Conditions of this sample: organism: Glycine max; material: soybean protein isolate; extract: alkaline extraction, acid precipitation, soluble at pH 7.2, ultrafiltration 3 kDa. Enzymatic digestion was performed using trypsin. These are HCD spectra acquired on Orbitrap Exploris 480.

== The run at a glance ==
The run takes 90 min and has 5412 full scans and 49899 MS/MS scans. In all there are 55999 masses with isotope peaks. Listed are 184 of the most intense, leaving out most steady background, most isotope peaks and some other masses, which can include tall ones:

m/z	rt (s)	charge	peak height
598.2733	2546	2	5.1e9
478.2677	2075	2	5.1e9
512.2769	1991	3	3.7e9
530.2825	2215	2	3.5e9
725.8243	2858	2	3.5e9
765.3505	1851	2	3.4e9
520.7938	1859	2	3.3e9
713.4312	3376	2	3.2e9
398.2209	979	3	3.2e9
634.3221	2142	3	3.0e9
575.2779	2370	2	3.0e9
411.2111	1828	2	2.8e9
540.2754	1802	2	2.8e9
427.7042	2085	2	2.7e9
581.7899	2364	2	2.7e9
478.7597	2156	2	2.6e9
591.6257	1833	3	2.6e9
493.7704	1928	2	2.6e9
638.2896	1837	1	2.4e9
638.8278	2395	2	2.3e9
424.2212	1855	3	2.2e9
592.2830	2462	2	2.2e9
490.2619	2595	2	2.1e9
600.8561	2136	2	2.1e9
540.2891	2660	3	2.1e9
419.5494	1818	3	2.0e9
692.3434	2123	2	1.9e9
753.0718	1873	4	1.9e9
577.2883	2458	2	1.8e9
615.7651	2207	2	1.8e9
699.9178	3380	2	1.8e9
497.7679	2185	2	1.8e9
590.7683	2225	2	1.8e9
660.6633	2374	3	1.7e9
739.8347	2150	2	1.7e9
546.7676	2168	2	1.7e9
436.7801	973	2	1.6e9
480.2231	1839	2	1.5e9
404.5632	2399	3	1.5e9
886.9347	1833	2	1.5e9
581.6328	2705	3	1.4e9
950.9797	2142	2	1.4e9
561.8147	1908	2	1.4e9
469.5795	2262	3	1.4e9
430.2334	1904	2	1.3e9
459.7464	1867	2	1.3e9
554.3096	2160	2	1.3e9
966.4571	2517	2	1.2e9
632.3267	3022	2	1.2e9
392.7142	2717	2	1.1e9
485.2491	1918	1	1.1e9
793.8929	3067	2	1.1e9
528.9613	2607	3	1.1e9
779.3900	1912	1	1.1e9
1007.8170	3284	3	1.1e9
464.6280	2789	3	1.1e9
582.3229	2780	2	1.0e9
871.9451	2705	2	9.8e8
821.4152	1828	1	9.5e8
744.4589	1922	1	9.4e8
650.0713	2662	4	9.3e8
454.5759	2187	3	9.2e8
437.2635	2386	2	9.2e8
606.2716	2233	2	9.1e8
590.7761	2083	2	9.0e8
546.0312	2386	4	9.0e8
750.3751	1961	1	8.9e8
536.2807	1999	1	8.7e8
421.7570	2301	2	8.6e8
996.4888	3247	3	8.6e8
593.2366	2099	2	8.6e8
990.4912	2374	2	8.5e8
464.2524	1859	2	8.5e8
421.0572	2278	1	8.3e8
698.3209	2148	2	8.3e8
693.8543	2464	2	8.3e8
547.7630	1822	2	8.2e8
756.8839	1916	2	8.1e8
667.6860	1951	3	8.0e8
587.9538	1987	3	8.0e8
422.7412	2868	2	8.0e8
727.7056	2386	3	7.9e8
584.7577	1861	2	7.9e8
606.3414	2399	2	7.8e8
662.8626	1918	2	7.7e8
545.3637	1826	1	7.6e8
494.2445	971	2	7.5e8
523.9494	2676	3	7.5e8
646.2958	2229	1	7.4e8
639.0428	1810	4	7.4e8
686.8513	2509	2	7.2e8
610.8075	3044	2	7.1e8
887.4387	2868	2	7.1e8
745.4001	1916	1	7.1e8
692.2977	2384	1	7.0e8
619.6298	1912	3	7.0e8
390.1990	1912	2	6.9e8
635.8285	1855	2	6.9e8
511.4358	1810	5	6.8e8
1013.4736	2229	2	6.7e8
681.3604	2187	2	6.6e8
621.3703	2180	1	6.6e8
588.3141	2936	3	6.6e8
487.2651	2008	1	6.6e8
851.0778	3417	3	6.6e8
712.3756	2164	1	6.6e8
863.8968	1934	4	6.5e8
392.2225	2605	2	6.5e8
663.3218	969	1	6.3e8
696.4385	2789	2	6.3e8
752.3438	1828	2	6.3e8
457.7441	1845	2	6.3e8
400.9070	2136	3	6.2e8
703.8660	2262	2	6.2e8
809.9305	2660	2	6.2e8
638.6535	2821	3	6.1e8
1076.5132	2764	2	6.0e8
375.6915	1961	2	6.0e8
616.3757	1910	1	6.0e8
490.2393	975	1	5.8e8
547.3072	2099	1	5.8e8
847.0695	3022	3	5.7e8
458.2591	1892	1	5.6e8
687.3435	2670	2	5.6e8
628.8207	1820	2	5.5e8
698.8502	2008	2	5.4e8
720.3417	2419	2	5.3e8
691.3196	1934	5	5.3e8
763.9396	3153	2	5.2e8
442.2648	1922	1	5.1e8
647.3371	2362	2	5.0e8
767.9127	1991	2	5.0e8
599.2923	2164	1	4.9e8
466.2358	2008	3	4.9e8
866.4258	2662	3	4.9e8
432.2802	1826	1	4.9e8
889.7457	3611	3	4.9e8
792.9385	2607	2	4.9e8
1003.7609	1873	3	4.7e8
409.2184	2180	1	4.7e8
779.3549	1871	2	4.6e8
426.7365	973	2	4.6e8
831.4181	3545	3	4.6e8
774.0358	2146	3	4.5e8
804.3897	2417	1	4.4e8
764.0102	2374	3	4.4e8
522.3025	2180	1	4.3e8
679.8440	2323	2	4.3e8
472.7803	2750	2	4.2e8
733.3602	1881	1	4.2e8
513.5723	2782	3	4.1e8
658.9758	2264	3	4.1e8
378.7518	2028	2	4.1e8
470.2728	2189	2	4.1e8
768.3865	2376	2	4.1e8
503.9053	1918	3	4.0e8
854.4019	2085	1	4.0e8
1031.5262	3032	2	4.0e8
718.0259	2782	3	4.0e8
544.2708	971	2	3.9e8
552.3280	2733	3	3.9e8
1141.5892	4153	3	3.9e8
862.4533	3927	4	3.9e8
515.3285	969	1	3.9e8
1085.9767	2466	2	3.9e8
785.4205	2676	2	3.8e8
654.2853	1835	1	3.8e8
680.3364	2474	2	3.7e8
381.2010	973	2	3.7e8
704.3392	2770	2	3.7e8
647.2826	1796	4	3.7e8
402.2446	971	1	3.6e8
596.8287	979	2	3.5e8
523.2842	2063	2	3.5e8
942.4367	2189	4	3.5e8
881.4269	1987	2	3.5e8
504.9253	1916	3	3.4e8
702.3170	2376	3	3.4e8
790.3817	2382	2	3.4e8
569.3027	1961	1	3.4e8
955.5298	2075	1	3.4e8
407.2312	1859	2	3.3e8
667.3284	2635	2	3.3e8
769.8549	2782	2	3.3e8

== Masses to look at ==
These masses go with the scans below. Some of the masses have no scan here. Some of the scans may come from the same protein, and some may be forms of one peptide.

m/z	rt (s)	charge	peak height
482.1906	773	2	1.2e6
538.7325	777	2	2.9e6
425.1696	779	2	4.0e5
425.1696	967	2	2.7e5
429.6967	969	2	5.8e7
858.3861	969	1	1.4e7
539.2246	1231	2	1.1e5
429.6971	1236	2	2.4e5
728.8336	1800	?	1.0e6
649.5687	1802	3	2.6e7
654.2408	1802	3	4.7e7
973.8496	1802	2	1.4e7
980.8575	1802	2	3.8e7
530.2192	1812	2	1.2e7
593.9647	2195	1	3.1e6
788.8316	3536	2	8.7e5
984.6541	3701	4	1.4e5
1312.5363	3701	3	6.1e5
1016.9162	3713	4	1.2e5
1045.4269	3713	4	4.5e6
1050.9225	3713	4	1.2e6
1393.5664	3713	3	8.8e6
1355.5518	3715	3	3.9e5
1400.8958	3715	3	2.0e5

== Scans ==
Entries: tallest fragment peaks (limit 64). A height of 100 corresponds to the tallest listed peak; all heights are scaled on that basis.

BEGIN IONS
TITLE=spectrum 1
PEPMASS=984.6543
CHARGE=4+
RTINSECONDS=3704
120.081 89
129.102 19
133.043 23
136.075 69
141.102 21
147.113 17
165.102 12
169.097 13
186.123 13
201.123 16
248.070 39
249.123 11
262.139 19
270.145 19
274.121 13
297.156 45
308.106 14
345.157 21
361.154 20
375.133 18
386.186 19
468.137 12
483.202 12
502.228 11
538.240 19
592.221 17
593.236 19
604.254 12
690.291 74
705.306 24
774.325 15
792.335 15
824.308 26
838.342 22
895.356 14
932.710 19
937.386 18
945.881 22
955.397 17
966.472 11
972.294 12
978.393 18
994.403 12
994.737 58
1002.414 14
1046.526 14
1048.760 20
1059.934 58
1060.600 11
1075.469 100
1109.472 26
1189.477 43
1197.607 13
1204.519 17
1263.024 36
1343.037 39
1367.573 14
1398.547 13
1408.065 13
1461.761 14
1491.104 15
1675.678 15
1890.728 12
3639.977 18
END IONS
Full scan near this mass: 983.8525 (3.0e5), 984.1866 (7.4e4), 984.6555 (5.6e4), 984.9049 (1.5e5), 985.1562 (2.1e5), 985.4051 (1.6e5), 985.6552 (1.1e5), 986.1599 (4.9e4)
Identified fragments: 147.113: y1 +K, 262.139: y2 +D, 593.236: y5 +SED, 690.291: y6 +P, 1075.469: y9 +PC[+57.0215]K, 538.240: y9^2+, 1204.519: y10 +E, 1367.573: y11 +Y, 895.356: y14^2+ +DFC[+57.0215], 1890.728: y15 +T, 945.881: y15^2+, 1002.414: y16^2+ +I, 1059.934: y17^2+ +D, 1109.472: y18^2+ +V, 1189.477: y19^2+ +C[+57.0215], 1263.024: y20^2+ +F, 1343.037: y21^2+ +C[+57.0215], 1491.104: y24^2+ +PAQ, 994.403: y24^3+, 1048.760: y25^3+ +Y, 248.070: b2 +SC[+57.0215], 361.154: b3 +I, 592.221: b5 +C[+57.0215]A, 705.306: b6 +L, 792.335: b7 +S, 955.397: b8 +Y, 129.102: y1-H2O, 1398.547: y22-NH3^2+, 774.325: b7-H2O, 937.386: b8-H2O, 141.102: internal PA-CO, 169.097: internal PA, 201.123: internal LS, 274.121: internal C[+57.0215]I, 297.156: internal PAQ, 308.106: internal C[+57.0215]F, 345.157: internal IC[+57.0215]A, 375.133: internal C[+57.0215]VD, 386.186: internal PC[+57.0215]K, 468.137: internal C[+57.0215]FC[+57.0215], 604.254: internal PAQC[+57.0215]F, 120.081: imm. F, 133.043: imm. C(cam), 136.075: imm. Y
Suggested sequence: SC[+57.0215]IC[+57.0215]ALSYPAQC[+57.0215]FC[+57.0215]VDITDFC[+57.0215]YEPC[+57.0215]KPSEDDK
Match confidence: 99%
From: Bowman-Birk type proteinase inhibitor (P01055)

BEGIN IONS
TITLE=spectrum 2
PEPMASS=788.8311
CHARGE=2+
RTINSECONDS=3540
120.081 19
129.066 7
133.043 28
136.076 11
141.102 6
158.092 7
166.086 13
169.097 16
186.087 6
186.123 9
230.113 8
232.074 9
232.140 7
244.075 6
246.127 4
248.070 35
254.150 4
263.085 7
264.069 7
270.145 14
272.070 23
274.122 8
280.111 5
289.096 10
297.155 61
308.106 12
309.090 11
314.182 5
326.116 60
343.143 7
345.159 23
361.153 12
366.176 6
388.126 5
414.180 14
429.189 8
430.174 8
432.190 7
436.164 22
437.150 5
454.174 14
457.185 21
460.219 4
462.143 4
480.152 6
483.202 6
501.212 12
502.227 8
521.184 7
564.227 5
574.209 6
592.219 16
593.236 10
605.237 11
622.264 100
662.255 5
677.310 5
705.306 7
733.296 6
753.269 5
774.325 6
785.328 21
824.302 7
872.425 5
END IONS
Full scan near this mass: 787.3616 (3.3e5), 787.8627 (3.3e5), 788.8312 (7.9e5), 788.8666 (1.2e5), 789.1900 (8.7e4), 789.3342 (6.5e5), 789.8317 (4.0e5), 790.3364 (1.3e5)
Compared with scan 1, this peptide measures about 2358.94 Da lighter. The peaks in common include that scan's b2, b3, b5 and b6.
Identified fragments: 166.086: y1 +F, 326.116: y2 +C[+57.0215], 454.174: y3 +Q, 622.264: y5 +PA, 785.328: y6 +Y, 248.070: b2 +SC[+57.0215], 361.153: b3 +I, 521.184: b4 +C[+57.0215], 592.219: b5 +A, 705.306: b6 +L, 308.106: y2-H2O, 436.164: y3-H2O, 437.150: y3-NH3, 605.237: y5-NH3, 343.143: b3-H2O, 574.209: b5-H2O, 774.325: b7-H2O, 564.227: a5, 677.310: a6, 141.102: internal PA-CO, 169.097: internal PA, 232.074: internal C[+57.0215]A, 246.127: internal C[+57.0215]I-CO, 274.122: internal C[+57.0215]I, 289.096: internal QC[+57.0215], 297.155: internal PAQ, 345.159: internal IC[+57.0215]A, 432.190: internal C[+57.0215]ALS, 457.185: internal PAQC[+57.0215], 460.219: internal YPAQ, 120.081: imm. F, 133.043: imm. C(cam), 136.076: imm. Y
Suggested sequence: SC[+57.0215]IC[+57.0215]ALSYPAQC[+57.0215]F
Match confidence: 99%
From: Bowman-Birk type proteinase inhibitor (P01055)

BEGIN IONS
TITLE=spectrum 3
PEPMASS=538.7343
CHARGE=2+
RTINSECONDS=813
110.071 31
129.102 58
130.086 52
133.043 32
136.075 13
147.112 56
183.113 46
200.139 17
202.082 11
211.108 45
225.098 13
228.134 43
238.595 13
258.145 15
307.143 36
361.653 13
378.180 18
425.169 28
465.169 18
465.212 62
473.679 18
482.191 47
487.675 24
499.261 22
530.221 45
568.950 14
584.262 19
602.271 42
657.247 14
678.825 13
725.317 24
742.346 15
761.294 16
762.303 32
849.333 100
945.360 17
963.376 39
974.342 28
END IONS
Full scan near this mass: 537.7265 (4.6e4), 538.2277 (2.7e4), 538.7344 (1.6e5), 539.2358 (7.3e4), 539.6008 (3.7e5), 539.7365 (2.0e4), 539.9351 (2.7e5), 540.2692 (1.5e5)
Identified fragments: 147.112: y1 +K, 307.143: y2 +C[+57.0215], 378.180: y3 +A, 465.212: y4 +S, 602.271: y5 +H, 762.303: y6 +C[+57.0215], 849.333: y7 +S, 425.169: y7^2+, 963.376: y8 +N, 482.191: y8^2+, 228.134: b2 +LN, 129.102: y1-H2O, 130.086: y1-NH3, 584.262: y5-H2O, 945.360: y8-H2O, 473.679: y8-NH3^2+, 211.108: b2-NH3, 200.139: a2, 530.221: precursor-NH3^2+, 202.082: internal NS, 225.098: internal HS, 110.071: imm. H, 133.043: imm. C(cam)
Suggested sequence: LNSC[+57.0215]HSAC[+57.0215]K
Match confidence: 99%
From: Bowman-Birk type proteinase inhibitor (P01055)

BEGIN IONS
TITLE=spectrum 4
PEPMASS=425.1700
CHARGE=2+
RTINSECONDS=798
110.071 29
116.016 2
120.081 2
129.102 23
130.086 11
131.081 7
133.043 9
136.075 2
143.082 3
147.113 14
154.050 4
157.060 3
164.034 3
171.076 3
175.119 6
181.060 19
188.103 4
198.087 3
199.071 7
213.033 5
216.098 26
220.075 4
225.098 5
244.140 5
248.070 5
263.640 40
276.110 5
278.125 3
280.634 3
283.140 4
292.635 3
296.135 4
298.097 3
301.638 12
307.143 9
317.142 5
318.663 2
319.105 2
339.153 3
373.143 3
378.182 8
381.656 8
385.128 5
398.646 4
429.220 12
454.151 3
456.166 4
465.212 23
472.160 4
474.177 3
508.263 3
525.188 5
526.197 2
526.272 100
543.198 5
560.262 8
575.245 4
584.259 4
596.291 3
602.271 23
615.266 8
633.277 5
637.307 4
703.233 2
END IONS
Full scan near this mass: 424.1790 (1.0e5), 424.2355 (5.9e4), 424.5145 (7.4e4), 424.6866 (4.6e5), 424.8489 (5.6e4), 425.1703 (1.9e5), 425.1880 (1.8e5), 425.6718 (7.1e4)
Against scan 3, this peptide measures about 227.13 Da lighter. The peaks in common include that scan's y1, y2, y3, y4 and y5.
Identified fragments: 147.113: y1 +K, 307.143: y2 +C[+57.0215], 378.182: y3 +A, 465.212: y4 +S, 602.271: y5 +H, 301.638: y5^2+, 381.656: y6^2+ +C[+57.0215], 248.070: b2 +SC[+57.0215], 385.128: b3 +H, 472.160: b4 +S, 543.198: b5 +A, 703.233: b6 +C[+57.0215], 129.102: y1-H2O, 130.086: y1-NH3, 584.259: y5-H2O, 292.635: y5-H2O^2+, 373.143: y6-NH3^2+, 454.151: b4-H2O, 525.188: b5-H2O, 220.075: a2, 278.125: internal HSA-H2O, 296.135: internal HSA, 319.105: internal SAC[+57.0215], 456.166: internal C[+57.0215]HSA, 110.071: imm. H, 133.043: imm. C(cam)
Suggested sequence: SC[+57.0215]HSAC[+57.0215]K
Match confidence: 99%
From: Bowman-Birk type proteinase inhibitor (P01055)

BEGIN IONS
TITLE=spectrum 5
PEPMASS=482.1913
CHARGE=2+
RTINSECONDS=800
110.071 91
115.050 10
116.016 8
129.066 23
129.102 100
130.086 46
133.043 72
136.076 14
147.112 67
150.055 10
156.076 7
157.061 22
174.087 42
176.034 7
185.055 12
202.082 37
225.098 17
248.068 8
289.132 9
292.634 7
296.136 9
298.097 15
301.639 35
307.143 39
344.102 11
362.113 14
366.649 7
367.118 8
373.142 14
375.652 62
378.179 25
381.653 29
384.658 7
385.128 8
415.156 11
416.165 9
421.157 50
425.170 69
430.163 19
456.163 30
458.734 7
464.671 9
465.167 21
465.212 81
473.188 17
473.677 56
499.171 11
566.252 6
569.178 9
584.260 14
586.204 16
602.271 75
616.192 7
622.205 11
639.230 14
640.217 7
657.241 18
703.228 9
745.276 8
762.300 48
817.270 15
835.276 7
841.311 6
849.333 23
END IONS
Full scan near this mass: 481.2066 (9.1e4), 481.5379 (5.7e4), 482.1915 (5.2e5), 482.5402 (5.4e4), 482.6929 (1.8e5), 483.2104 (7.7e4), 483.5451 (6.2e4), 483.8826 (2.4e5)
Compared with scan 3, the neutral mass is about 113.09 Da lighter. Shared peaks include scan 3's y1, y2, y3, y4, y5, y6, y7 and y7^2+.
Identified fragments: 147.112: y1 +K, 307.143: y2 +C[+57.0215], 378.179: y3 +A, 465.212: y4 +S, 602.271: y5 +H, 301.639: y5^2+, 762.300: y6 +C[+57.0215], 381.653: y6^2+, 849.333: y7 +S, 425.170: y7^2+, 202.082: b2 +NS, 362.113: b3 +C[+57.0215], 499.171: b4 +H, 586.204: b5 +S, 657.241: b6 +A, 817.270: b7 +C[+57.0215], 129.102: y1-H2O, 130.086: y1-NH3, 289.132: y2-H2O, 584.260: y5-H2O, 292.634: y5-H2O^2+, 745.276: y6-NH3, 373.142: y6-NH3^2+, 416.165: y7-H2O^2+, 185.055: b2-NH3, 344.102: b3-H2O, 569.178: b5-NH3, 639.230: b6-H2O, 640.217: b6-NH3, 174.087: a2, 473.188: precursor-H2O^2+, 473.677: precursor-NH3^2+, 225.098: internal HS, 248.068: internal SC[+57.0215], 296.136: internal HSA, 298.097: internal C[+57.0215]H, 367.118: internal SC[+57.0215]H-H2O, 385.128: internal SC[+57.0215]H, 456.163: internal C[+57.0215]HSA, 110.071: imm. H, 133.043: imm. C(cam)
Suggested sequence: NSC[+57.0215]HSAC[+57.0215]K
Match confidence: 99%
From: Bowman-Birk type proteinase inhibitor (P01055)

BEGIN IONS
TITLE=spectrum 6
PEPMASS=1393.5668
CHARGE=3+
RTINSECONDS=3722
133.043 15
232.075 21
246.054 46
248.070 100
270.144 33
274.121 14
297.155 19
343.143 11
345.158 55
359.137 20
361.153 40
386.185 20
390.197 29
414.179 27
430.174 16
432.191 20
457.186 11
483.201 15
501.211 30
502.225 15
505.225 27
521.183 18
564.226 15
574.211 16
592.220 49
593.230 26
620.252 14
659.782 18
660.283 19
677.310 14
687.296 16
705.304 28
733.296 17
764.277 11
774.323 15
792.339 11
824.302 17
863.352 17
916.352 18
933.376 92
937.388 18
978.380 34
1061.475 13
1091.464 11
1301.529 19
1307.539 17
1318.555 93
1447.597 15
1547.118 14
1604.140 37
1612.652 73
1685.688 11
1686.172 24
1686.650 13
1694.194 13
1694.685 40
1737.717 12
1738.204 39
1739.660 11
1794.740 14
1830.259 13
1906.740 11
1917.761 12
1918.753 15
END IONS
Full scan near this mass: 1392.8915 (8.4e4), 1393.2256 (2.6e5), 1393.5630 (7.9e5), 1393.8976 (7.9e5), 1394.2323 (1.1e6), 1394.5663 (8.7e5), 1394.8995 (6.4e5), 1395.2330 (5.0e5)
Against scan 1, the neutral mass is about 243.09 Da heavier. The peaks in common include that scan's b2, b3, b5, b6 and b7. Moved by the same mass, divided by the ion's charge: that scan's y1 to 390.197 (y3 here), y2 to 505.225 (y4 here), y6 to 933.376 (y8 here), y9 to 1318.555 (y11 here), y9^2+ to 659.782 (y11^2+ here).
Identified fragments: 390.197: y3 +KEN, 505.225: y4 +D, 620.252: y5 +D, 933.376: y8 +PSE, 1061.475: y9 +K, 1318.555: y11 +PC[+57.0215], 659.782: y11^2+, 1447.597: y12 +E, 1917.761: y15 +FC[+57.0215]Y, 1612.652: y26^2+, 1694.194: y27^2+ +Y, 248.070: b2 +SC[+57.0215], 361.153: b3 +I, 521.183: b4 +C[+57.0215], 592.220: b5 +A, 705.304: b6 +L, 792.339: b7 +S, 916.352: y8-NH3, 1301.529: y11-NH3, 1604.140: y26-NH3^2+, 343.143: b3-H2O, 574.211: b5-H2O, 687.296: b6-H2O, 774.323: b7-H2O, 937.388: b8-H2O, 564.226: a5, 677.310: a6, 232.075: internal C[+57.0215]A, 274.121: internal C[+57.0215]I, 297.155: internal PAQ, 345.158: internal IC[+57.0215]A, 386.185: internal PC[+57.0215]K, 432.191: internal C[+57.0215]ALS, 457.186: internal PAQC[+57.0215], 133.043: imm. C(cam), 660.283: y11^2+ M+1, 1694.685: y27^2+ M+1, 1918.753: y15 M+1
Suggested sequence: SC[+57.0215]IC[+57.0215]ALSYPAQC[+57.0215]FC[+57.0215]VDITDFC[+57.0215]YEPC[+57.0215]KPSEDDKEN
Match confidence: 90%
From: Bowman-Birk type proteinase inhibitor (P01055)

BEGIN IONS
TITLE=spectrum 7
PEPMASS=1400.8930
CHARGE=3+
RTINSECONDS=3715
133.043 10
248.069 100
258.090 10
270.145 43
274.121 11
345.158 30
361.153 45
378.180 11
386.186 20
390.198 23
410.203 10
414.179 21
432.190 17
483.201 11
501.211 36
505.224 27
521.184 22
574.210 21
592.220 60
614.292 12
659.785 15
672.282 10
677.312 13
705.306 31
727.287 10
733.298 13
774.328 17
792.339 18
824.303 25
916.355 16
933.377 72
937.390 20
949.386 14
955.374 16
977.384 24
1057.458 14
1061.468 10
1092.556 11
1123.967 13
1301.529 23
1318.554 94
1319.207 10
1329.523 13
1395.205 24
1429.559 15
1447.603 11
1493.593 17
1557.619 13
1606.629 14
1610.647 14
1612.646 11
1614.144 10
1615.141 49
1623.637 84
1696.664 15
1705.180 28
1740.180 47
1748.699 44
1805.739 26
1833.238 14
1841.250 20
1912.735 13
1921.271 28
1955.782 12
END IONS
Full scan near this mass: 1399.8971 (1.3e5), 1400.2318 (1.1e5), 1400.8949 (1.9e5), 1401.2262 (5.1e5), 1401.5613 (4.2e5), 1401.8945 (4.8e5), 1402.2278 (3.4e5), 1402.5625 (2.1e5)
Identified fragments: 390.198: y3 +KEN, 505.224: y4 +D, 933.377: y8, 1061.468: y9 +K, 1318.554: y11 +PC[+57.0215], 659.785: y11^2+, 1447.603: y12 +E, 1610.647: y13 +Y, 1123.967: y18^2+, 1623.637: y26^2+, 1705.180: y27^2+ +Y, 1748.699: y28^2+ +S, 248.069: b2 +SC[+57.0215], 361.153: b3 +I, 521.184: b4 +C[+57.0215], 592.220: b5 +A, 705.306: b6 +L, 792.339: b7 +S, 916.355: y8-NH3, 1301.529: y11-NH3, 1615.141: y26-NH3^2+, 1696.664: y27-NH3^2+, 1740.180: y28-NH3^2+, 574.210: b5-H2O, 774.328: b7-H2O, 937.390: b8-H2O, 677.312: a6, 1395.205: precursor-NH3^3+, 258.090: internal PC[+57.0215], 274.121: internal C[+57.0215]I, 345.158: internal IC[+57.0215]A, 386.186: internal PC[+57.0215]K, 432.190: internal C[+57.0215]ALS, 672.282: internal PSEDDK, 133.043: imm. C(cam)
Suggested sequence: SC[+57.0215]IC[+57.0215]ALSYPAQC[+57.0215]FC[+57.0215]VDITDFC[+57.0215]YEPC[+57.0215]KPSEDDKEN plus a sodium ion in place of a proton (+21.982 Da), site not determined
Match confidence: 40%
Alternatives: something unlisted, probability 60%
From: Bowman-Birk type proteinase inhibitor (P01055), if the peptide is right

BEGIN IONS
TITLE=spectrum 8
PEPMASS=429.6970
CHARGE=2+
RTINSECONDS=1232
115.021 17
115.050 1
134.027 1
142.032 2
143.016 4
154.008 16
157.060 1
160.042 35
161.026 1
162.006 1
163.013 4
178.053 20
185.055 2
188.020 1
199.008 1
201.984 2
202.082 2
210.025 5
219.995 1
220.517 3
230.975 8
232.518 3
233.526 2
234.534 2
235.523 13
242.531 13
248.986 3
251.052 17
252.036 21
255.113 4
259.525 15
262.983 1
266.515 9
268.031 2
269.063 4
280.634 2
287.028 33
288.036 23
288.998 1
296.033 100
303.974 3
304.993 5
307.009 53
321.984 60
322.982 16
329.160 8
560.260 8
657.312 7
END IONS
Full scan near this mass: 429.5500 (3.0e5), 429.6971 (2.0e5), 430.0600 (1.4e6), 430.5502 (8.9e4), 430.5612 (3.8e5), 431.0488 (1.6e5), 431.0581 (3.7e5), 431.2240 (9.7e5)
Identified fragments: 560.260: y4, 280.634: y4^2+, 657.312: y5 +P, 329.160: y5^2+, 202.082: b2 +SN, 185.055: b2-NH3
Suggested sequence: SNPPQC[+57.0215]R
Match confidence: 75%
Alternatives: something unlisted, probability 25%
From: Bowman-Birk type proteinase inhibitor (P01055), if the peptide is right

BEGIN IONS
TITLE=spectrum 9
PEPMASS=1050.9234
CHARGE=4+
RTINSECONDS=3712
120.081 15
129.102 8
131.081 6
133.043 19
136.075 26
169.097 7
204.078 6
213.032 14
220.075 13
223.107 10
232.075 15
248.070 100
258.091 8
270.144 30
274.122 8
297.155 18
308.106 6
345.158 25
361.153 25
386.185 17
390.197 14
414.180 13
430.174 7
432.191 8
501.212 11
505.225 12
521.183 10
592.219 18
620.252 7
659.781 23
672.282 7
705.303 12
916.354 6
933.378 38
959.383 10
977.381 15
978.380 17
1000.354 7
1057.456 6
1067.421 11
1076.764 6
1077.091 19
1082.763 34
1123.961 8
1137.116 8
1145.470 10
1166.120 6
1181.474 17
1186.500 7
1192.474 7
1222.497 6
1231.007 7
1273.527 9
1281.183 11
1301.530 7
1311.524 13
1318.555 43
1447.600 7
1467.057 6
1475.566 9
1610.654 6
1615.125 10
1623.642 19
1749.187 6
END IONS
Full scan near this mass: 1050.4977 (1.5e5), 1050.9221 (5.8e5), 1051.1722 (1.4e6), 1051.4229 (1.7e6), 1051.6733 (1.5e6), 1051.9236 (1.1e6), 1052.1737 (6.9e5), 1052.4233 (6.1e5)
Identified fragments: none made
Suggested sequence: no confident match

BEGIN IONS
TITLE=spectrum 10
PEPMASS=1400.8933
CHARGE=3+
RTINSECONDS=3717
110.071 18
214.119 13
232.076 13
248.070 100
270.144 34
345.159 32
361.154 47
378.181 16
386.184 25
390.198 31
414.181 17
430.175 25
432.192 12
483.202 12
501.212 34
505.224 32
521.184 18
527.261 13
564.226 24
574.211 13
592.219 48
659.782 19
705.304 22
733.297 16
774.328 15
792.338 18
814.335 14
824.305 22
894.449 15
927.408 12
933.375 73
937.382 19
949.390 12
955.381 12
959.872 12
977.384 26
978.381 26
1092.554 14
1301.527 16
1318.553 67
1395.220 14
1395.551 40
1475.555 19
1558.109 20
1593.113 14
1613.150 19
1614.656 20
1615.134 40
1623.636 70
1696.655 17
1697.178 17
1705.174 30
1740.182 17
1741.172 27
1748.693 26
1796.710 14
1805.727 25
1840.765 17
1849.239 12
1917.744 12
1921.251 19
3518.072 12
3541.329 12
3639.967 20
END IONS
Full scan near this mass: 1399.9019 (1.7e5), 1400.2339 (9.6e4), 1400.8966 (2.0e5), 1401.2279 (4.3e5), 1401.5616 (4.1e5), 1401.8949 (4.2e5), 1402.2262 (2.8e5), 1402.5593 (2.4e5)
Identified fragments: 390.198: y3 +KEN, 505.224: y4 +D, 933.375: y8, 1318.553: y11 +PC[+57.0215]K, 659.782: y11^2+, 1917.744: y15, 1395.551: y22^2+, 1475.555: y23^2+ +C[+57.0215], 1623.636: y26^2+ +PAQ, 1705.174: y27^2+ +Y, 1748.693: y28^2+ +S, 1840.765: y30^2+ +AL, 248.070: b2 +SC[+57.0215], 361.154: b3 +I, 521.184: b4 +C[+57.0215], 592.219: b5 +A, 705.304: b6 +L, 792.338: b7 +S, 1301.527: y11-NH3, 1615.134: y26-NH3^2+, 1696.655: y27-NH3^2+, 1740.182: y28-NH3^2+, 1796.710: y29-NH3^2+, 574.211: b5-H2O, 774.328: b7-H2O, 937.382: b8-H2O, 564.226: a5, 1395.220: precursor-NH3^3+, 232.076: internal C[+57.0215]A, 345.159: internal IC[+57.0215]A, 386.184: internal PC[+57.0215]K, 432.192: internal C[+57.0215]ALS
Suggested sequence: SC[+57.0215]IC[+57.0215]ALSYPAQC[+57.0215]FC[+57.0215]VDITDFC[+57.0215]YEPC[+57.0215]KPSEDDKEN plus a sodium ion in place of a proton (+21.982 Da), site not determined
Match confidence: 40%
Alternatives: something unlisted, probability 60%
From: Bowman-Birk type proteinase inhibitor (P01055), if the peptide is right

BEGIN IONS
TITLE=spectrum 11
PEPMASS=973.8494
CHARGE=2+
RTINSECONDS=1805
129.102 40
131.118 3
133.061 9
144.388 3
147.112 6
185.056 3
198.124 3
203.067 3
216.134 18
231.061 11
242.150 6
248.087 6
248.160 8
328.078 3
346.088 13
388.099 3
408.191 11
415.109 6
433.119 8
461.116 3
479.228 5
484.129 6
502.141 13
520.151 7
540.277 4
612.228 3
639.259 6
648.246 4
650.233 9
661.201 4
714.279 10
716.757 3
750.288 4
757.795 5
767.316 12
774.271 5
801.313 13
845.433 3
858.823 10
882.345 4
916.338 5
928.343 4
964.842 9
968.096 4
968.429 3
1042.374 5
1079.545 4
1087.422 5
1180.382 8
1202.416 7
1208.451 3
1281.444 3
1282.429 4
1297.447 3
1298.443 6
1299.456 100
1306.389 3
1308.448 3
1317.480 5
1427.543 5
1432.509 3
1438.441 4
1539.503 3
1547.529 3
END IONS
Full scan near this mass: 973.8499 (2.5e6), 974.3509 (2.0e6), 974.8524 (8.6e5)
Identified fragments: 147.112: y1 +K, 248.160: y2 +T, 408.191: y3 +C[+57.0215], 479.228: y4 +A, 639.259: y5 +C[+57.0215], 767.316: y6 +Q, 882.345: y7 +D, 1042.374: y8 +C[+57.0215], 1299.456: y10 +PC[+57.0215], 650.233: y10^2+, 1427.543: y11 +K, 714.279: y11^2+, 757.795: y12^2+ +S, 801.313: y13^2+ +S, 858.823: y14^2+ +D, 916.338: y15^2+ +D, 231.061: b2 +DD, 346.088: b3 +D, 433.119: b4 +S, 520.151: b5 +S, 648.246: b6 +K, 1180.382: b10, 1308.448: b11 +Q, 1539.503: b13 +C[+57.0215]A, 129.102: y1-H2O, 750.288: y6-NH3, 1281.444: y10-H2O, 1282.429: y10-NH3, 328.078: b3-H2O, 415.109: b4-H2O, 502.141: b5-H2O, 203.067: a2, 964.842: precursor-H2O^2+, 198.124: internal SK-H2O, 216.134: internal SK, 661.201: internal PC[+57.0215]C[+57.0215]DQ
Suggested sequence: DDDSSKPC[+57.0215]C[+57.0215]DQC[+57.0215]AC[+57.0215]TK
Match confidence: 75%
Alternatives: something unlisted, probability 25%
From: a variant or close relative of Bowman-Birk type proteinase inhibitor (P01055), if the peptide is right

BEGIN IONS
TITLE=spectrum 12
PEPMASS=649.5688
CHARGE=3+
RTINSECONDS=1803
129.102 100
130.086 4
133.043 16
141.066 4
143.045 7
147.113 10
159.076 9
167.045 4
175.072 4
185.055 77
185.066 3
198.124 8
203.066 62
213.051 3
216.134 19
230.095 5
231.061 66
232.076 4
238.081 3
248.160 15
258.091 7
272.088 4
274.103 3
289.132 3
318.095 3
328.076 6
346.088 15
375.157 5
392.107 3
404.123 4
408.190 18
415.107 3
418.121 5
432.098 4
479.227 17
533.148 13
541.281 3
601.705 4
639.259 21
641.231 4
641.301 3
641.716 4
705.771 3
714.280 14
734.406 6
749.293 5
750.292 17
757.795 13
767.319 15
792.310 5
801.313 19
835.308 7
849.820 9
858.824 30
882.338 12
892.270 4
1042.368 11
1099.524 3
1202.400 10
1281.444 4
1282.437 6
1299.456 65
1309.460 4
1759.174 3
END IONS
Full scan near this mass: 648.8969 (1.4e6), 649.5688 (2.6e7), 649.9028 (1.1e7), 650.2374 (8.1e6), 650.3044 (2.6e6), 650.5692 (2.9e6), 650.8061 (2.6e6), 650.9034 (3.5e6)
Identified fragments: 147.113: y1 +K, 248.160: y2 +T, 408.190: y3 +C[+57.0215], 479.227: y4 +A, 639.259: y5 +C[+57.0215], 767.319: y6 +Q, 882.338: y7 +D, 1042.368: y8 +C[+57.0215], 1202.400: y9 +C[+57.0215], 601.705: y9^2+, 1299.456: y10 +P, 714.280: y11^2+ +K, 757.795: y12^2+ +S, 801.313: y13^2+ +S, 858.824: y14^2+ +D, 231.061: b2 +DD, 346.088: b3 +D, 129.102: y1-H2O, 130.086: y1-NH3, 750.292: y6-NH3, 375.157: y6-H2O^2+, 1281.444: y10-H2O, 1282.437: y10-NH3, 641.231: y10-H2O^2+, 641.716: y10-NH3^2+, 705.771: y11-NH3^2+, 792.310: y13-H2O^2+, 849.820: y14-H2O^2+, 213.051: b2-H2O, 328.076: b3-H2O, 415.107: b4-H2O, 203.066: a2, 318.095: a3, 175.072: internal SS, 198.124: internal SK-H2O, 216.134: internal SK, 230.095: internal PC[+57.0215]-CO, 232.076: internal C[+57.0215]A, 258.091: internal PC[+57.0215], 392.107: internal C[+57.0215]AC[+57.0215], 404.123: internal C[+57.0215]DQ, 418.121: internal PC[+57.0215]C[+57.0215], 533.148: internal PC[+57.0215]C[+57.0215]D, 133.043: imm. C(cam)
Suggested sequence: DDDSSKPC[+57.0215]C[+57.0215]DQC[+57.0215]AC[+57.0215]TK
Match confidence: 75%
Alternatives: something unlisted, probability 25%
From: a variant or close relative of Bowman-Birk type proteinase inhibitor (P01055), if the peptide is right

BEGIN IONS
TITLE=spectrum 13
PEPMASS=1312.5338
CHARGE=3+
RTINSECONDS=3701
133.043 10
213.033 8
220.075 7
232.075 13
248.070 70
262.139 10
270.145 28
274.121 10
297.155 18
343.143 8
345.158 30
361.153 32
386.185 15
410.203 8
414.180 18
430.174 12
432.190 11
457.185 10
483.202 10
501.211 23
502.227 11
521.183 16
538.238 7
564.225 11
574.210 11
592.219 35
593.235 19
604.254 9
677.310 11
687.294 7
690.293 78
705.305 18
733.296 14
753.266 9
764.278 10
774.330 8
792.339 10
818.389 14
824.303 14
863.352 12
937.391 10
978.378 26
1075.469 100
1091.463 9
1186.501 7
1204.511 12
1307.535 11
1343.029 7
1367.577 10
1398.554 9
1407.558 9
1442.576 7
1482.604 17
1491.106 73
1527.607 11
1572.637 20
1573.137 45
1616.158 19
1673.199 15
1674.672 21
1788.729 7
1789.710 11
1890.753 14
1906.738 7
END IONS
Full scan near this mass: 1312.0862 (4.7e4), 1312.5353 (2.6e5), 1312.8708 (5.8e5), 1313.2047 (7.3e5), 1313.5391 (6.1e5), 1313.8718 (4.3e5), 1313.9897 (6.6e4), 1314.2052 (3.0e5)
Same neutral mass as scan 1, in a different charge state and at about the same time. Recurring here: scan 1's y6, y9, y9^2+, y10, y11, y15, y21^2+ and y24^2+.
Identified fragments: 262.139: y2 +DK, 593.235: y5 +SED, 690.293: y6 +P, 818.389: y7 +K, 1075.469: y9 +PC[+57.0215], 538.238: y9^2+, 1204.511: y10 +E, 1367.577: y11 +Y, 1527.607: y12 +C[+57.0215], 1674.672: y13 +F, 1789.710: y14 +D, 1890.753: y15 +T, 1343.029: y21^2+, 1442.576: y23^2+ +AQ, 1491.106: y24^2+ +P, 1572.637: y25^2+ +Y, 1616.158: y26^2+ +S, 248.070: b2 +SC[+57.0215], 361.153: b3 +I, 521.183: b4 +C[+57.0215], 592.219: b5 +A, 705.305: b6 +L, 792.339: b7 +S, 1186.501: y10-H2O, 1398.554: y22-NH3^2+, 1482.604: y24-NH3^2+, 343.143: b3-H2O, 574.210: b5-H2O, 687.294: b6-H2O, 774.330: b7-H2O, 937.391: b8-H2O, 220.075: a2, 564.225: a5, 677.310: a6, 232.075: internal C[+57.0215]A, 274.121: internal C[+57.0215]I, 297.155: internal PAQ, 345.158: internal IC[+57.0215]A, 386.185: internal PC[+57.0215]K, 432.190: internal C[+57.0215]ALS, 457.185: internal PAQC[+57.0215], 604.254: internal PAQC[+57.0215]F, 133.043: imm. C(cam), 1573.137: y25^2+ M+1
Suggested sequence: SC[+57.0215]IC[+57.0215]ALSYPAQC[+57.0215]FC[+57.0215]VDITDFC[+57.0215]YEPC[+57.0215]KPSEDDK
Match confidence: 99%
From: Bowman-Birk type proteinase inhibitor (P01055)

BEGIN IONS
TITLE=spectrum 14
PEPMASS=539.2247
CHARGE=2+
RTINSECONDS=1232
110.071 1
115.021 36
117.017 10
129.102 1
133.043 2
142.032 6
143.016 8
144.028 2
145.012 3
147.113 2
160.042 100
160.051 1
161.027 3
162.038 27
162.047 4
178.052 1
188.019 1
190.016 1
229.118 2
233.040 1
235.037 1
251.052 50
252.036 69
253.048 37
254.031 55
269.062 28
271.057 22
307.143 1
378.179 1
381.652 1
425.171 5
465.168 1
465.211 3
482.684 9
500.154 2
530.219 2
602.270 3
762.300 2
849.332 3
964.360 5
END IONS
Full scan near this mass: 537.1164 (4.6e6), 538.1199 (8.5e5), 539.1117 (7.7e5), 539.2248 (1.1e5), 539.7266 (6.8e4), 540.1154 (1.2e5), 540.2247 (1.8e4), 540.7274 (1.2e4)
Compared with scan 3, the neutral mass is about 0.98 Da heavier. Shared peaks include that scan's y1, y2, y3, y4, y5, y6, y7 and y7^2+. Shifted by that mass, divided by the ion's charge: that scan's b2 to 229.118, y8 to 964.360, y8^2+ to 482.684.
Identified fragments: 147.113: y1 +K, 307.143: y2 +C[+57.0215], 378.179: y3 +A, 465.211: y4 +S, 602.270: y5 +H, 762.300: y6 +C[+57.0215], 381.652: y6^2+, 849.332: y7 +S, 425.171: y7^2+, 964.360: y8 +N[+0.9840], 482.684: y8^2+, 229.118: b2 +LN[+0.9840], 129.102: y1-H2O, 530.219: precursor-H2O^2+, 110.071: imm. H, 133.043: imm. C(cam)
Suggested sequence: LN[+0.9840]SC[+57.0215]HSAC[+57.0215]K
Match confidence: 90%
From: Bowman-Birk type proteinase inhibitor (P01055)

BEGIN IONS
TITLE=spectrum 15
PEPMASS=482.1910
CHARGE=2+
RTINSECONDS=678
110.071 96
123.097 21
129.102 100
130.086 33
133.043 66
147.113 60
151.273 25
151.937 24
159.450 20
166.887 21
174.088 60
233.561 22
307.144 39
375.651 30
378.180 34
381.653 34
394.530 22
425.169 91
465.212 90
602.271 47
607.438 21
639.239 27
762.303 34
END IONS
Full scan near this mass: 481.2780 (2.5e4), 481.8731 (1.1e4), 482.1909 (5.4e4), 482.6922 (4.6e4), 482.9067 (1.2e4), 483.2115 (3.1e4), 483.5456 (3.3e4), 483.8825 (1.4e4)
Same precursor as scan 5, but 2 min earlier. Shared peaks include that scan's y1, y2, y3, y4, y5, y6, y6^2+ and y7^2+.
Identified fragments: 147.113: y1 +K, 307.144: y2 +C[+57.0215], 378.180: y3 +A, 465.212: y4 +S, 602.271: y5 +H, 762.303: y6 +C[+57.0215], 381.653: y6^2+, 425.169: y7^2+ +S, 129.102: y1-H2O, 130.086: y1-NH3, 174.088: a2, 110.071: imm. H, 133.043: imm. C(cam)
Suggested sequence: NSC[+57.0215]HSAC[+57.0215]K
Match confidence: 99%
From: Bowman-Birk type proteinase inhibitor (P01055)

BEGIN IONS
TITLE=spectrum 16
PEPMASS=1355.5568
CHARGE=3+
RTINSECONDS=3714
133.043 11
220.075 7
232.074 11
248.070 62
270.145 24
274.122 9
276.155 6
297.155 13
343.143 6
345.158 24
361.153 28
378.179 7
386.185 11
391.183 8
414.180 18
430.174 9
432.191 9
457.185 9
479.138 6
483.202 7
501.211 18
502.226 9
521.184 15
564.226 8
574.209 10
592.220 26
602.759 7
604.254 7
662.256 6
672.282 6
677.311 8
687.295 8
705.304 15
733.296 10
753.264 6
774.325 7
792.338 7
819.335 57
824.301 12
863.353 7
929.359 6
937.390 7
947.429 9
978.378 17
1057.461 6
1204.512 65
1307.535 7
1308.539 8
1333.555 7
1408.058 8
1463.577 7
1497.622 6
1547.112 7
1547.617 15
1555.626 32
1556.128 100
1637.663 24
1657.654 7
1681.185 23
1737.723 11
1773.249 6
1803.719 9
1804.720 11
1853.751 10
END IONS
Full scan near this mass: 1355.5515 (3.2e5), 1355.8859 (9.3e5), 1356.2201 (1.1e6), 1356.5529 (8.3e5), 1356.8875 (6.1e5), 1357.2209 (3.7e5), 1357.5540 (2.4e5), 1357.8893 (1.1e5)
Against scan 6, this peptide measures about 114.03 Da lighter. Recurring here: scan 6's b2, b3, b4, b5, b6 and b7. Moved by the same mass, divided by the ion's charge: that scan's y8 to 819.335 (y7 here), y9 to 947.429 (y8 here), y11 to 1204.512 (y10 here), y11^2+ to 602.759 (y10^2+ here), y12 to 1333.555 (y11 here).
Identified fragments: 276.155: y2 +KE, 391.183: y3 +D, 819.335: y7, 947.429: y8 +K, 1204.512: y10 +PC[+57.0215], 602.759: y10^2+, 1333.555: y11 +E, 1803.719: y14 +FC[+57.0215]Y, 1555.626: y25^2+, 248.070: b2 +SC[+57.0215], 361.153: b3 +I, 521.184: b4 +C[+57.0215], 592.220: b5 +A, 705.304: b6 +L, 792.338: b7 +S, 1547.112: y25-NH3^2+, 343.143: b3-H2O, 574.209: b5-H2O, 687.295: b6-H2O, 774.325: b7-H2O, 937.390: b8-H2O, 220.075: a2, 564.226: a5, 677.311: a6, 232.074: internal C[+57.0215]A, 274.122: internal C[+57.0215]I, 297.155: internal PAQ, 345.158: internal IC[+57.0215]A, 386.185: internal PC[+57.0215]K, 432.191: internal C[+57.0215]ALS, 457.185: internal PAQC[+57.0215], 604.254: internal PAQC[+57.0215]F, 672.282: internal PSEDDK, 133.043: imm. C(cam), 1547.617: y25-NH3^2+ M+1, 1556.128: y25^2+ M+1, 1804.720: y14 M+1
Suggested sequence: SC[+57.0215]IC[+57.0215]ALSYPAQC[+57.0215]FC[+57.0215]VDITDFC[+57.0215]YEPC[+57.0215]KPSEDDKE
Match confidence: 90%
From: Bowman-Birk type proteinase inhibitor (P01055)

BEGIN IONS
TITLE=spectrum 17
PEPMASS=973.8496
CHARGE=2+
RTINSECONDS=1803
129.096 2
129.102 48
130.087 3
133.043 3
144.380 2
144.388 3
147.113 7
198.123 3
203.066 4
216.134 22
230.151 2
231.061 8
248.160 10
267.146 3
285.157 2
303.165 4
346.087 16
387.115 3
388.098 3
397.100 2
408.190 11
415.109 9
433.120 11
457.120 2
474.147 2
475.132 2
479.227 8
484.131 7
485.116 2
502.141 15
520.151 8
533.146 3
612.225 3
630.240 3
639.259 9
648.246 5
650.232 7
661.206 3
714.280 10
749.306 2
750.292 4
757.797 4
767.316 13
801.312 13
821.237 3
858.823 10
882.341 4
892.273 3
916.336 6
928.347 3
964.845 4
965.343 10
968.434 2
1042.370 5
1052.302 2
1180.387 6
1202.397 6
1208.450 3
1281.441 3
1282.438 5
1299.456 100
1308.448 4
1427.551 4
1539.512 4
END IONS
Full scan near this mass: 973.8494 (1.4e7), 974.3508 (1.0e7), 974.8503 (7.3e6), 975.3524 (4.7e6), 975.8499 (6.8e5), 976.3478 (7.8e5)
Identified fragments: 147.113: y1 +K, 248.160: y2 +T, 408.190: y3 +C[+57.0215], 479.227: y4 +A, 639.259: y5 +C[+57.0215], 767.316: y6 +Q, 882.341: y7 +D, 1042.370: y8 +C[+57.0215], 1202.397: y9 +C[+57.0215], 1299.456: y10 +P, 650.232: y10^2+, 1427.551: y11 +K, 714.280: y11^2+, 757.797: y12^2+ +S, 801.312: y13^2+ +S, 858.823: y14^2+ +D, 916.336: y15^2+ +D, 231.061: b2 +DD, 346.087: b3 +D, 433.120: b4 +S, 520.151: b5 +S, 648.246: b6 +K, 1180.387: b10, 1308.448: b11 +Q, 1539.512: b13 +C[+57.0215]A, 129.102: y1-H2O, 130.087: y1-NH3, 230.151: y2-H2O, 749.306: y6-H2O, 750.292: y6-NH3, 1281.441: y10-H2O, 1282.438: y10-NH3, 415.109: b4-H2O, 502.141: b5-H2O, 630.240: b6-H2O, 203.066: a2, 964.845: precursor-H2O^2+, 965.343: precursor-NH3^2+, 198.123: internal SK-H2O, 216.134: internal SK, 285.157: internal SSK-H2O, 303.165: internal SSK, 533.146: internal PC[+57.0215]C[+57.0215]D, 661.206: internal PC[+57.0215]C[+57.0215]DQ, 821.237: internal PC[+57.0215]C[+57.0215]DQC[+57.0215], 133.043: imm. C(cam)
Suggested sequence: DDDSSKPC[+57.0215]C[+57.0215]DQC[+57.0215]AC[+57.0215]TK
Match confidence: 75%
Alternatives: something unlisted, probability 25%
From: a variant or close relative of Bowman-Birk type proteinase inhibitor (P01055), if the peptide is right

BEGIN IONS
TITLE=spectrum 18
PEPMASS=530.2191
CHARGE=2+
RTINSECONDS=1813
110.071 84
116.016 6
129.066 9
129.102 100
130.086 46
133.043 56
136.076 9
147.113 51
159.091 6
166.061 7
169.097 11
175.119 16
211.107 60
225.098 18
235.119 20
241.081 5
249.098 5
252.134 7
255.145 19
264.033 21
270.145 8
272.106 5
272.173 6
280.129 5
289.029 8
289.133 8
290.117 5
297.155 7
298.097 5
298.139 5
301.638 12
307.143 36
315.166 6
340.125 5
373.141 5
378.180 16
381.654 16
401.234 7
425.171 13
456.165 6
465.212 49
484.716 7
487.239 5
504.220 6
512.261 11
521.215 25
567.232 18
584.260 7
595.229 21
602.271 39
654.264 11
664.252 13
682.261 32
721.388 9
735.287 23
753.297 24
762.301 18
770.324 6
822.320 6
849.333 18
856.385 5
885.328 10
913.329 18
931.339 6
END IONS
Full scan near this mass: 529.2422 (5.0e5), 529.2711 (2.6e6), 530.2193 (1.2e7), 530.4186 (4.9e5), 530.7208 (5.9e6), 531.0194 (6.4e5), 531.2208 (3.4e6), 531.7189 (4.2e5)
Compared with scan 3, the neutral mass is about 17.03 Da lighter. The peaks in common include that scan's y1, y2, y3, y4, y5, y6, y7 and y7^2+. Moved by the same mass: that scan's b2 to 211.107.
Identified fragments: 147.113: y1 +K, 307.143: y2 +C[+57.0215], 378.180: y3 +A, 465.212: y4 +S, 602.271: y5 +H, 301.638: y5^2+, 762.301: y6 +C[+57.0215], 381.654: y6^2+, 849.333: y7 +S, 425.171: y7^2+, 211.107: b2 +LN[-17.0265], 298.139: b3 +S, 595.229: b5 +C[+57.0215]H, 682.261: b6 +S, 753.297: b7 +A, 913.329: b8 +C[+57.0215], 129.102: y1-H2O, 130.086: y1-NH3, 289.133: y2-H2O, 290.117: y2-NH3, 584.260: y5-H2O, 373.141: y6-NH3^2+, 280.129: b3-H2O, 664.252: b6-H2O, 735.287: b7-H2O, 270.145: a3, 567.232: a5, 654.264: a6, 885.328: a8, 521.215: precursor-H2O^2+, 225.098: internal HS, 298.097: internal C[+57.0215]H, 456.165: internal C[+57.0215]HSA, 110.071: imm. H, 133.043: imm. C(cam)
Suggested sequence: LN[-17.0265]SC[+57.0215]HSAC[+57.0215]K
Match confidence: 75%
Alternatives: something unlisted, probability 25%
From: Bowman-Birk type proteinase inhibitor (P01055), if the peptide is right

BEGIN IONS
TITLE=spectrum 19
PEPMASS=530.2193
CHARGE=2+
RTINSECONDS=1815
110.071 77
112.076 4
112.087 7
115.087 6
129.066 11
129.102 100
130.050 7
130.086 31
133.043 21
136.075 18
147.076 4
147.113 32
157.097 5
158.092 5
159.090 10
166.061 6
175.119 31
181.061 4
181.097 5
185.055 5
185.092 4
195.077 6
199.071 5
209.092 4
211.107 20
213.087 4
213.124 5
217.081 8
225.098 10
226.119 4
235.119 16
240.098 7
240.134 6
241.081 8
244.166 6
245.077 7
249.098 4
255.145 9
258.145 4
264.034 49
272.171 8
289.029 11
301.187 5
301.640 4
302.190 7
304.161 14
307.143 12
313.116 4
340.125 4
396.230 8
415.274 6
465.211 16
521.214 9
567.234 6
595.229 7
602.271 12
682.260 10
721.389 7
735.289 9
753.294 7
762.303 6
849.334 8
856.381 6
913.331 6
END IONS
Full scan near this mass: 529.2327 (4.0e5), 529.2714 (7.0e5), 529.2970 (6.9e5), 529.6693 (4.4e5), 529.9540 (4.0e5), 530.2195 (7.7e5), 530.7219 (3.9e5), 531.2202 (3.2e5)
Against scan 3, the neutral mass is about 17.03 Da lighter. The peaks in common include that scan's y1, y2, y4, y5, y6 and y7. Shifted by that mass: scan 3's b2 to 211.107.
Identified fragments: 147.113: y1 +K, 307.143: y2 +C[+57.0215], 465.211: y4 +SA, 602.271: y5 +H, 301.640: y5^2+, 762.303: y6 +C[+57.0215], 849.334: y7 +S, 211.107: b2 +LN[-17.0265], 595.229: b5 +SC[+57.0215]H, 682.260: b6 +S, 753.294: b7 +A, 913.331: b8 +C[+57.0215], 129.102: y1-H2O, 130.086: y1-NH3, 735.289: b7-H2O, 567.234: a5, 521.214: precursor-H2O^2+, 110.071: imm. H, 133.043: imm. C(cam)
Suggested sequence: LN[-17.0265]SC[+57.0215]HSAC[+57.0215]K
Match confidence: 75%
Alternatives: something unlisted, probability 25%
From: Bowman-Birk type proteinase inhibitor (P01055), if the peptide is right

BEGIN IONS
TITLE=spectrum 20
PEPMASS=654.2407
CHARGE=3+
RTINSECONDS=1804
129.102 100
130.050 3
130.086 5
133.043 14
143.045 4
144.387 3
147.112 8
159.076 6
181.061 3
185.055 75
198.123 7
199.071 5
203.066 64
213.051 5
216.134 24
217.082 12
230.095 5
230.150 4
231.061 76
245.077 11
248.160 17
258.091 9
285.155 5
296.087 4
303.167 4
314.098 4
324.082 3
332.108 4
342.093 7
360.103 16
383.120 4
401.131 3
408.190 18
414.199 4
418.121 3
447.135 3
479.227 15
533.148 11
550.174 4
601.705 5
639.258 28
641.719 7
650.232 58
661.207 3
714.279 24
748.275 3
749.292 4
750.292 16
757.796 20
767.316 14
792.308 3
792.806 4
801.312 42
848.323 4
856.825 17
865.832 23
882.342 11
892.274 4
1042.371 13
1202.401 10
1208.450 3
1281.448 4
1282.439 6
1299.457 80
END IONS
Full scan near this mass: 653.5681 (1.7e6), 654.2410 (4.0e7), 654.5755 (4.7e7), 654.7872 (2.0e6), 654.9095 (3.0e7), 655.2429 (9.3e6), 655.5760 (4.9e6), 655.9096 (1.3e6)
Identified fragments: 147.112: y1 +K, 248.160: y2 +T, 408.190: y3 +C[+57.0215], 479.227: y4 +A, 639.258: y5 +C[+57.0215], 767.316: y6 +Q, 882.342: y7 +D, 1042.371: y8 +C[+57.0215], 1202.401: y9 +C[+57.0215], 601.705: y9^2+, 1299.457: y10 +P, 650.232: y10^2+, 714.279: y11^2+ +K, 757.796: y12^2+ +S, 801.312: y13^2+ +S, 865.832: y14^2+ +E, 231.061: b2 +DD, 360.103: b3 +E, 447.135: b4 +S, 129.102: y1-H2O, 130.086: y1-NH3, 230.150: y2-H2O, 750.292: y6-NH3, 1281.448: y10-H2O, 1282.439: y10-NH3, 641.719: y10-NH3^2+, 792.308: y13-H2O^2+, 792.806: y13-NH3^2+, 856.825: y14-H2O^2+, 213.051: b2-H2O, 342.093: b3-H2O, 203.066: a2, 332.108: a3, 198.123: internal SK-H2O, 199.071: internal ES-H2O, 216.134: internal SK, 217.082: internal ES, 230.095: internal PC[+57.0215]-CO, 245.077: internal DE, 258.091: internal PC[+57.0215], 285.155: internal SSK-H2O, 303.167: internal SSK, 418.121: internal PC[+57.0215]C[+57.0215], 533.148: internal PC[+57.0215]C[+57.0215]D, 661.207: internal PC[+57.0215]C[+57.0215]DQ, 133.043: imm. C(cam)
Suggested sequence: DDESSKPC[+57.0215]C[+57.0215]DQC[+57.0215]AC[+57.0215]TK
Match confidence: 99%
From: Bowman-Birk type proteinase inhibitor (P01055)

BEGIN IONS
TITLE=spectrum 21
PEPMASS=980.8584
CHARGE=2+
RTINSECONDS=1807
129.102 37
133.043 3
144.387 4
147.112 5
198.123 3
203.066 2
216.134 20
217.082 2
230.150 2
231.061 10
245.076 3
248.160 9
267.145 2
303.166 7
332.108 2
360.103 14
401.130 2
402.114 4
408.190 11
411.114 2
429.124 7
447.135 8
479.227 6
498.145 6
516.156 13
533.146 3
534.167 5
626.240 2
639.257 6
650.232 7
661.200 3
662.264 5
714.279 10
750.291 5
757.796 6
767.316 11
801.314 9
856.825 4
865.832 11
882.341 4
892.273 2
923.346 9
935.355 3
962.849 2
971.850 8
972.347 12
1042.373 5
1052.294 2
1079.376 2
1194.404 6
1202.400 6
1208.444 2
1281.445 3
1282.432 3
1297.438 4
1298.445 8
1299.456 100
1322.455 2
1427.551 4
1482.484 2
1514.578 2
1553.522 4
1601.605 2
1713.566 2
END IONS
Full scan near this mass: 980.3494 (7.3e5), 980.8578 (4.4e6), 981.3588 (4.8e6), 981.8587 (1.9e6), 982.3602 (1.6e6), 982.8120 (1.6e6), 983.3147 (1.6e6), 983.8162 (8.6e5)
Same neutral mass as scan 20, at another charge and at about the same time. The peaks in common include that scan's y8, y9, y10, y10^2+, y11^2+, y12^2+, y13^2+ and y14^2+.
Identified fragments: 147.112: y1 +K, 248.160: y2 +T, 408.190: y3 +C[+57.0215], 479.227: y4 +A, 639.257: y5 +C[+57.0215], 767.316: y6 +Q, 882.341: y7 +D, 1042.373: y8 +C[+57.0215], 1202.400: y9 +C[+57.0215], 1299.456: y10 +P, 650.232: y10^2+, 1427.551: y11 +K, 714.279: y11^2+, 1514.578: y12 +S, 757.796: y12^2+, 1601.605: y13 +S, 801.314: y13^2+, 865.832: y14^2+ +E, 923.346: y15^2+ +D, 231.061: b2 +DD, 360.103: b3 +E, 447.135: b4 +S, 534.167: b5 +S, 662.264: b6 +K, 1079.376: b9 +PC[+57.0215]C[+57.0215], 1194.404: b10 +D, 1322.455: b11 +Q, 1482.484: b12 +C[+57.0215], 1553.522: b13 +A, 1713.566: b14 +C[+57.0215], 129.102: y1-H2O, 230.150: y2-H2O, 750.291: y6-NH3, 1281.445: y10-H2O, 1282.432: y10-NH3, 856.825: y14-H2O^2+, 429.124: b4-H2O, 516.156: b5-H2O, 203.066: a2, 332.108: a3, 971.850: precursor-H2O^2+, 972.347: precursor-NH3^2+, 198.123: internal SK-H2O, 216.134: internal SK, 217.082: internal ES, 245.076: internal DE, 303.166: internal SSK, 533.146: internal PC[+57.0215]C[+57.0215]D, 133.043: imm. C(cam)
Suggested sequence: DDESSKPC[+57.0215]C[+57.0215]DQC[+57.0215]AC[+57.0215]TK
Match confidence: 99%
From: Bowman-Birk type proteinase inhibitor (P01055)

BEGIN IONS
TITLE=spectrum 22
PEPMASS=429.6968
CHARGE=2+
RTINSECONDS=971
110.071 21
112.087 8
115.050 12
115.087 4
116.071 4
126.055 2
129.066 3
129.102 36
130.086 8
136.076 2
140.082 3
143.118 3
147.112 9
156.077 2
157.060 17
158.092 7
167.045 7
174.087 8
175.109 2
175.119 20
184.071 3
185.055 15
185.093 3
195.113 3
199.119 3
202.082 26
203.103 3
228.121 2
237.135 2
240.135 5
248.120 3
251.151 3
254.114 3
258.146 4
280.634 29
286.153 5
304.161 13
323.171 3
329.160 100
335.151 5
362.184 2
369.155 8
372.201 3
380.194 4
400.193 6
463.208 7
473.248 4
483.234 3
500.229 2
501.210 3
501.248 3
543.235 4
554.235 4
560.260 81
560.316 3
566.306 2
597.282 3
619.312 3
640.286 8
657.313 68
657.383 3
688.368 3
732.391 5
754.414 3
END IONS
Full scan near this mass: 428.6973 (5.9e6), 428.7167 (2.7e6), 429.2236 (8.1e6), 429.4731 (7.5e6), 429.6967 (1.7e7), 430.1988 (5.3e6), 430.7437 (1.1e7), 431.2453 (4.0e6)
Identified fragments: 175.119: y1 +R, 335.151: y2 +C[+57.0215], 463.208: y3 +Q, 560.260: y4 +P, 280.634: y4^2+, 657.313: y5 +P, 329.160: y5^2+, 202.082: b2 +SN, 158.092: y1-NH3, 543.235: y4-NH3, 640.286: y5-NH3, 184.071: b2-H2O, 185.055: b2-NH3, 174.087: a2, 195.113: internal PP, 323.171: internal PPQ, 112.087: imm. R-NH3
Suggested sequence: SNPPQC[+57.0215]R
Match confidence: 98%
From: Bowman-Birk type proteinase inhibitor (P01055)

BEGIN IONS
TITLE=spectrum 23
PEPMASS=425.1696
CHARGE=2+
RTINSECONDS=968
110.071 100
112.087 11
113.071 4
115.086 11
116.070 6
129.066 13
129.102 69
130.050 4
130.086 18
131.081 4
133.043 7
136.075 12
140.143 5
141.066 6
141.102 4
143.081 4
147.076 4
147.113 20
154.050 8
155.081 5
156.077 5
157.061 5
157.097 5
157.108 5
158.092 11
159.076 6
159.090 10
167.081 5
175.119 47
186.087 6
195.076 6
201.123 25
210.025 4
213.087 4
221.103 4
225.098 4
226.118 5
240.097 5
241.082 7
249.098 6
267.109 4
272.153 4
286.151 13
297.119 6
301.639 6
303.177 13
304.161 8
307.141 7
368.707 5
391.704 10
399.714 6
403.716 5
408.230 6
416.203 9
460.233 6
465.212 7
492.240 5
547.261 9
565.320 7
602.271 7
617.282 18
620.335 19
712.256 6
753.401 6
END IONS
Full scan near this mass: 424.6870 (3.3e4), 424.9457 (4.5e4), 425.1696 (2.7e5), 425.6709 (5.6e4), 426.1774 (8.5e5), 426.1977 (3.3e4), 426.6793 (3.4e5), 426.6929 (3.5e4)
The same precursor as scan 4, but 3 min later. Shared peaks include scan 4's y1, y2, y4, y5 and y5^2+.
Identified fragments: 147.113: y1 +K, 307.141: y2 +C[+57.0215], 465.212: y4 +SA, 602.271: y5 +H, 301.639: y5^2+, 129.102: y1-H2O, 130.086: y1-NH3, 110.071: imm. H, 133.043: imm. C(cam)
Suggested sequence: SC[+57.0215]HSAC[+57.0215]K
Match confidence: 65%
Alternatives: something unlisted, probability 35%
From: Bowman-Birk type proteinase inhibitor (P01055), if the peptide is right

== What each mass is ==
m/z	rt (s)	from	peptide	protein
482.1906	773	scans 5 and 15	NSC[+57.0215]HSAC[+57.0215]K	Bowman-Birk type proteinase inhibitor (P01055)
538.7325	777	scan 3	LNSC[+57.0215]HSAC[+57.0215]K	Bowman-Birk type proteinase inhibitor (P01055)
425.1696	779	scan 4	SC[+57.0215]HSAC[+57.0215]K	Bowman-Birk type proteinase inhibitor (P01055)
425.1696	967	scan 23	SC[+57.0215]HSAC[+57.0215]K (uncertain)	Bowman-Birk type proteinase inhibitor (P01055), if the peptide is right
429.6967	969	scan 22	SNPPQC[+57.0215]R	Bowman-Birk type proteinase inhibitor (P01055)
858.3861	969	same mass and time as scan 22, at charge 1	SNPPQC[+57.0215]R	Bowman-Birk type proteinase inhibitor (P01055)
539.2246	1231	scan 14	LN[+0.9840]SC[+57.0215]HSAC[+57.0215]K	Bowman-Birk type proteinase inhibitor (P01055)
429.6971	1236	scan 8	SNPPQC[+57.0215]R (uncertain)	Bowman-Birk type proteinase inhibitor (P01055), if the peptide is right
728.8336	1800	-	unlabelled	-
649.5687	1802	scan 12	DDDSSKPC[+57.0215]C[+57.0215]DQC[+57.0215]AC[+57.0215]TK (uncertain)	a variant or close relative of Bowman-Birk type proteinase inhibitor (P01055), if the peptide is right
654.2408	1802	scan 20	DDESSKPC[+57.0215]C[+57.0215]DQC[+57.0215]AC[+57.0215]TK	Bowman-Birk type proteinase inhibitor (P01055)
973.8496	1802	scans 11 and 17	DDDSSKPC[+57.0215]C[+57.0215]DQC[+57.0215]AC[+57.0215]TK (uncertain)	a variant or close relative of Bowman-Birk type proteinase inhibitor (P01055), if the peptide is right
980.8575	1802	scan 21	DDESSKPC[+57.0215]C[+57.0215]DQC[+57.0215]AC[+57.0215]TK	Bowman-Birk type proteinase inhibitor (P01055)
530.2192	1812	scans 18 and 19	LN[-17.0265]SC[+57.0215]HSAC[+57.0215]K (uncertain)	Bowman-Birk type proteinase inhibitor (P01055), if the peptide is right
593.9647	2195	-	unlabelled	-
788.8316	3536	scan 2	SC[+57.0215]IC[+57.0215]ALSYPAQC[+57.0215]F	Bowman-Birk type proteinase inhibitor (P01055)
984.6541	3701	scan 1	SC[+57.0215]IC[+57.0215]ALSYPAQC[+57.0215]FC[+57.0215]VDITDFC[+57.0215]YEPC[+57.0215]KPSEDDK	Bowman-Birk type proteinase inhibitor (P01055)
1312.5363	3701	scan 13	SC[+57.0215]IC[+57.0215]ALSYPAQC[+57.0215]FC[+57.0215]VDITDFC[+57.0215]YEPC[+57.0215]KPSEDDK	Bowman-Birk type proteinase inhibitor (P01055)
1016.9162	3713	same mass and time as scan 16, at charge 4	SC[+57.0215]IC[+57.0215]ALSYPAQC[+57.0215]FC[+57.0215]VDITDFC[+57.0215]YEPC[+57.0215]KPSEDDKE	Bowman-Birk type proteinase inhibitor (P01055)
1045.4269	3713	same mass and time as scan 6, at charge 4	SC[+57.0215]IC[+57.0215]ALSYPAQC[+57.0215]FC[+57.0215]VDITDFC[+57.0215]YEPC[+57.0215]KPSEDDKEN	Bowman-Birk type proteinase inhibitor (P01055)
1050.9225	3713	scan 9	unlabelled	-
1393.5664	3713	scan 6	SC[+57.0215]IC[+57.0215]ALSYPAQC[+57.0215]FC[+57.0215]VDITDFC[+57.0215]YEPC[+57.0215]KPSEDDKEN	Bowman-Birk type proteinase inhibitor (P01055)
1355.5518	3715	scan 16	SC[+57.0215]IC[+57.0215]ALSYPAQC[+57.0215]FC[+57.0215]VDITDFC[+57.0215]YEPC[+57.0215]KPSEDDKE	Bowman-Birk type proteinase inhibitor (P01055)
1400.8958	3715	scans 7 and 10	SC[+57.0215]IC[+57.0215]ALSYPAQC[+57.0215]FC[+57.0215]VDITDFC[+57.0215]YEPC[+57.0215]KPSEDDKEN with a sodium ion in place of a proton (+21.982 Da) (unlocalised) (only a guess)	Bowman-Birk type proteinase inhibitor (P01055), if the peptide is right

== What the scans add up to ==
- Scans 1, 2, 3, 4, 5, 6, 13, 14, 15, 16, 20, 21 and 22: 9 peptides of Bowman-Birk type proteinase inhibitor (P01055). These scans cover residues 40-62 and 68-110 of its 110 residues. Scans 7, 8, 10, 11, 12, 17, 18, 19 and 23 may belong here too.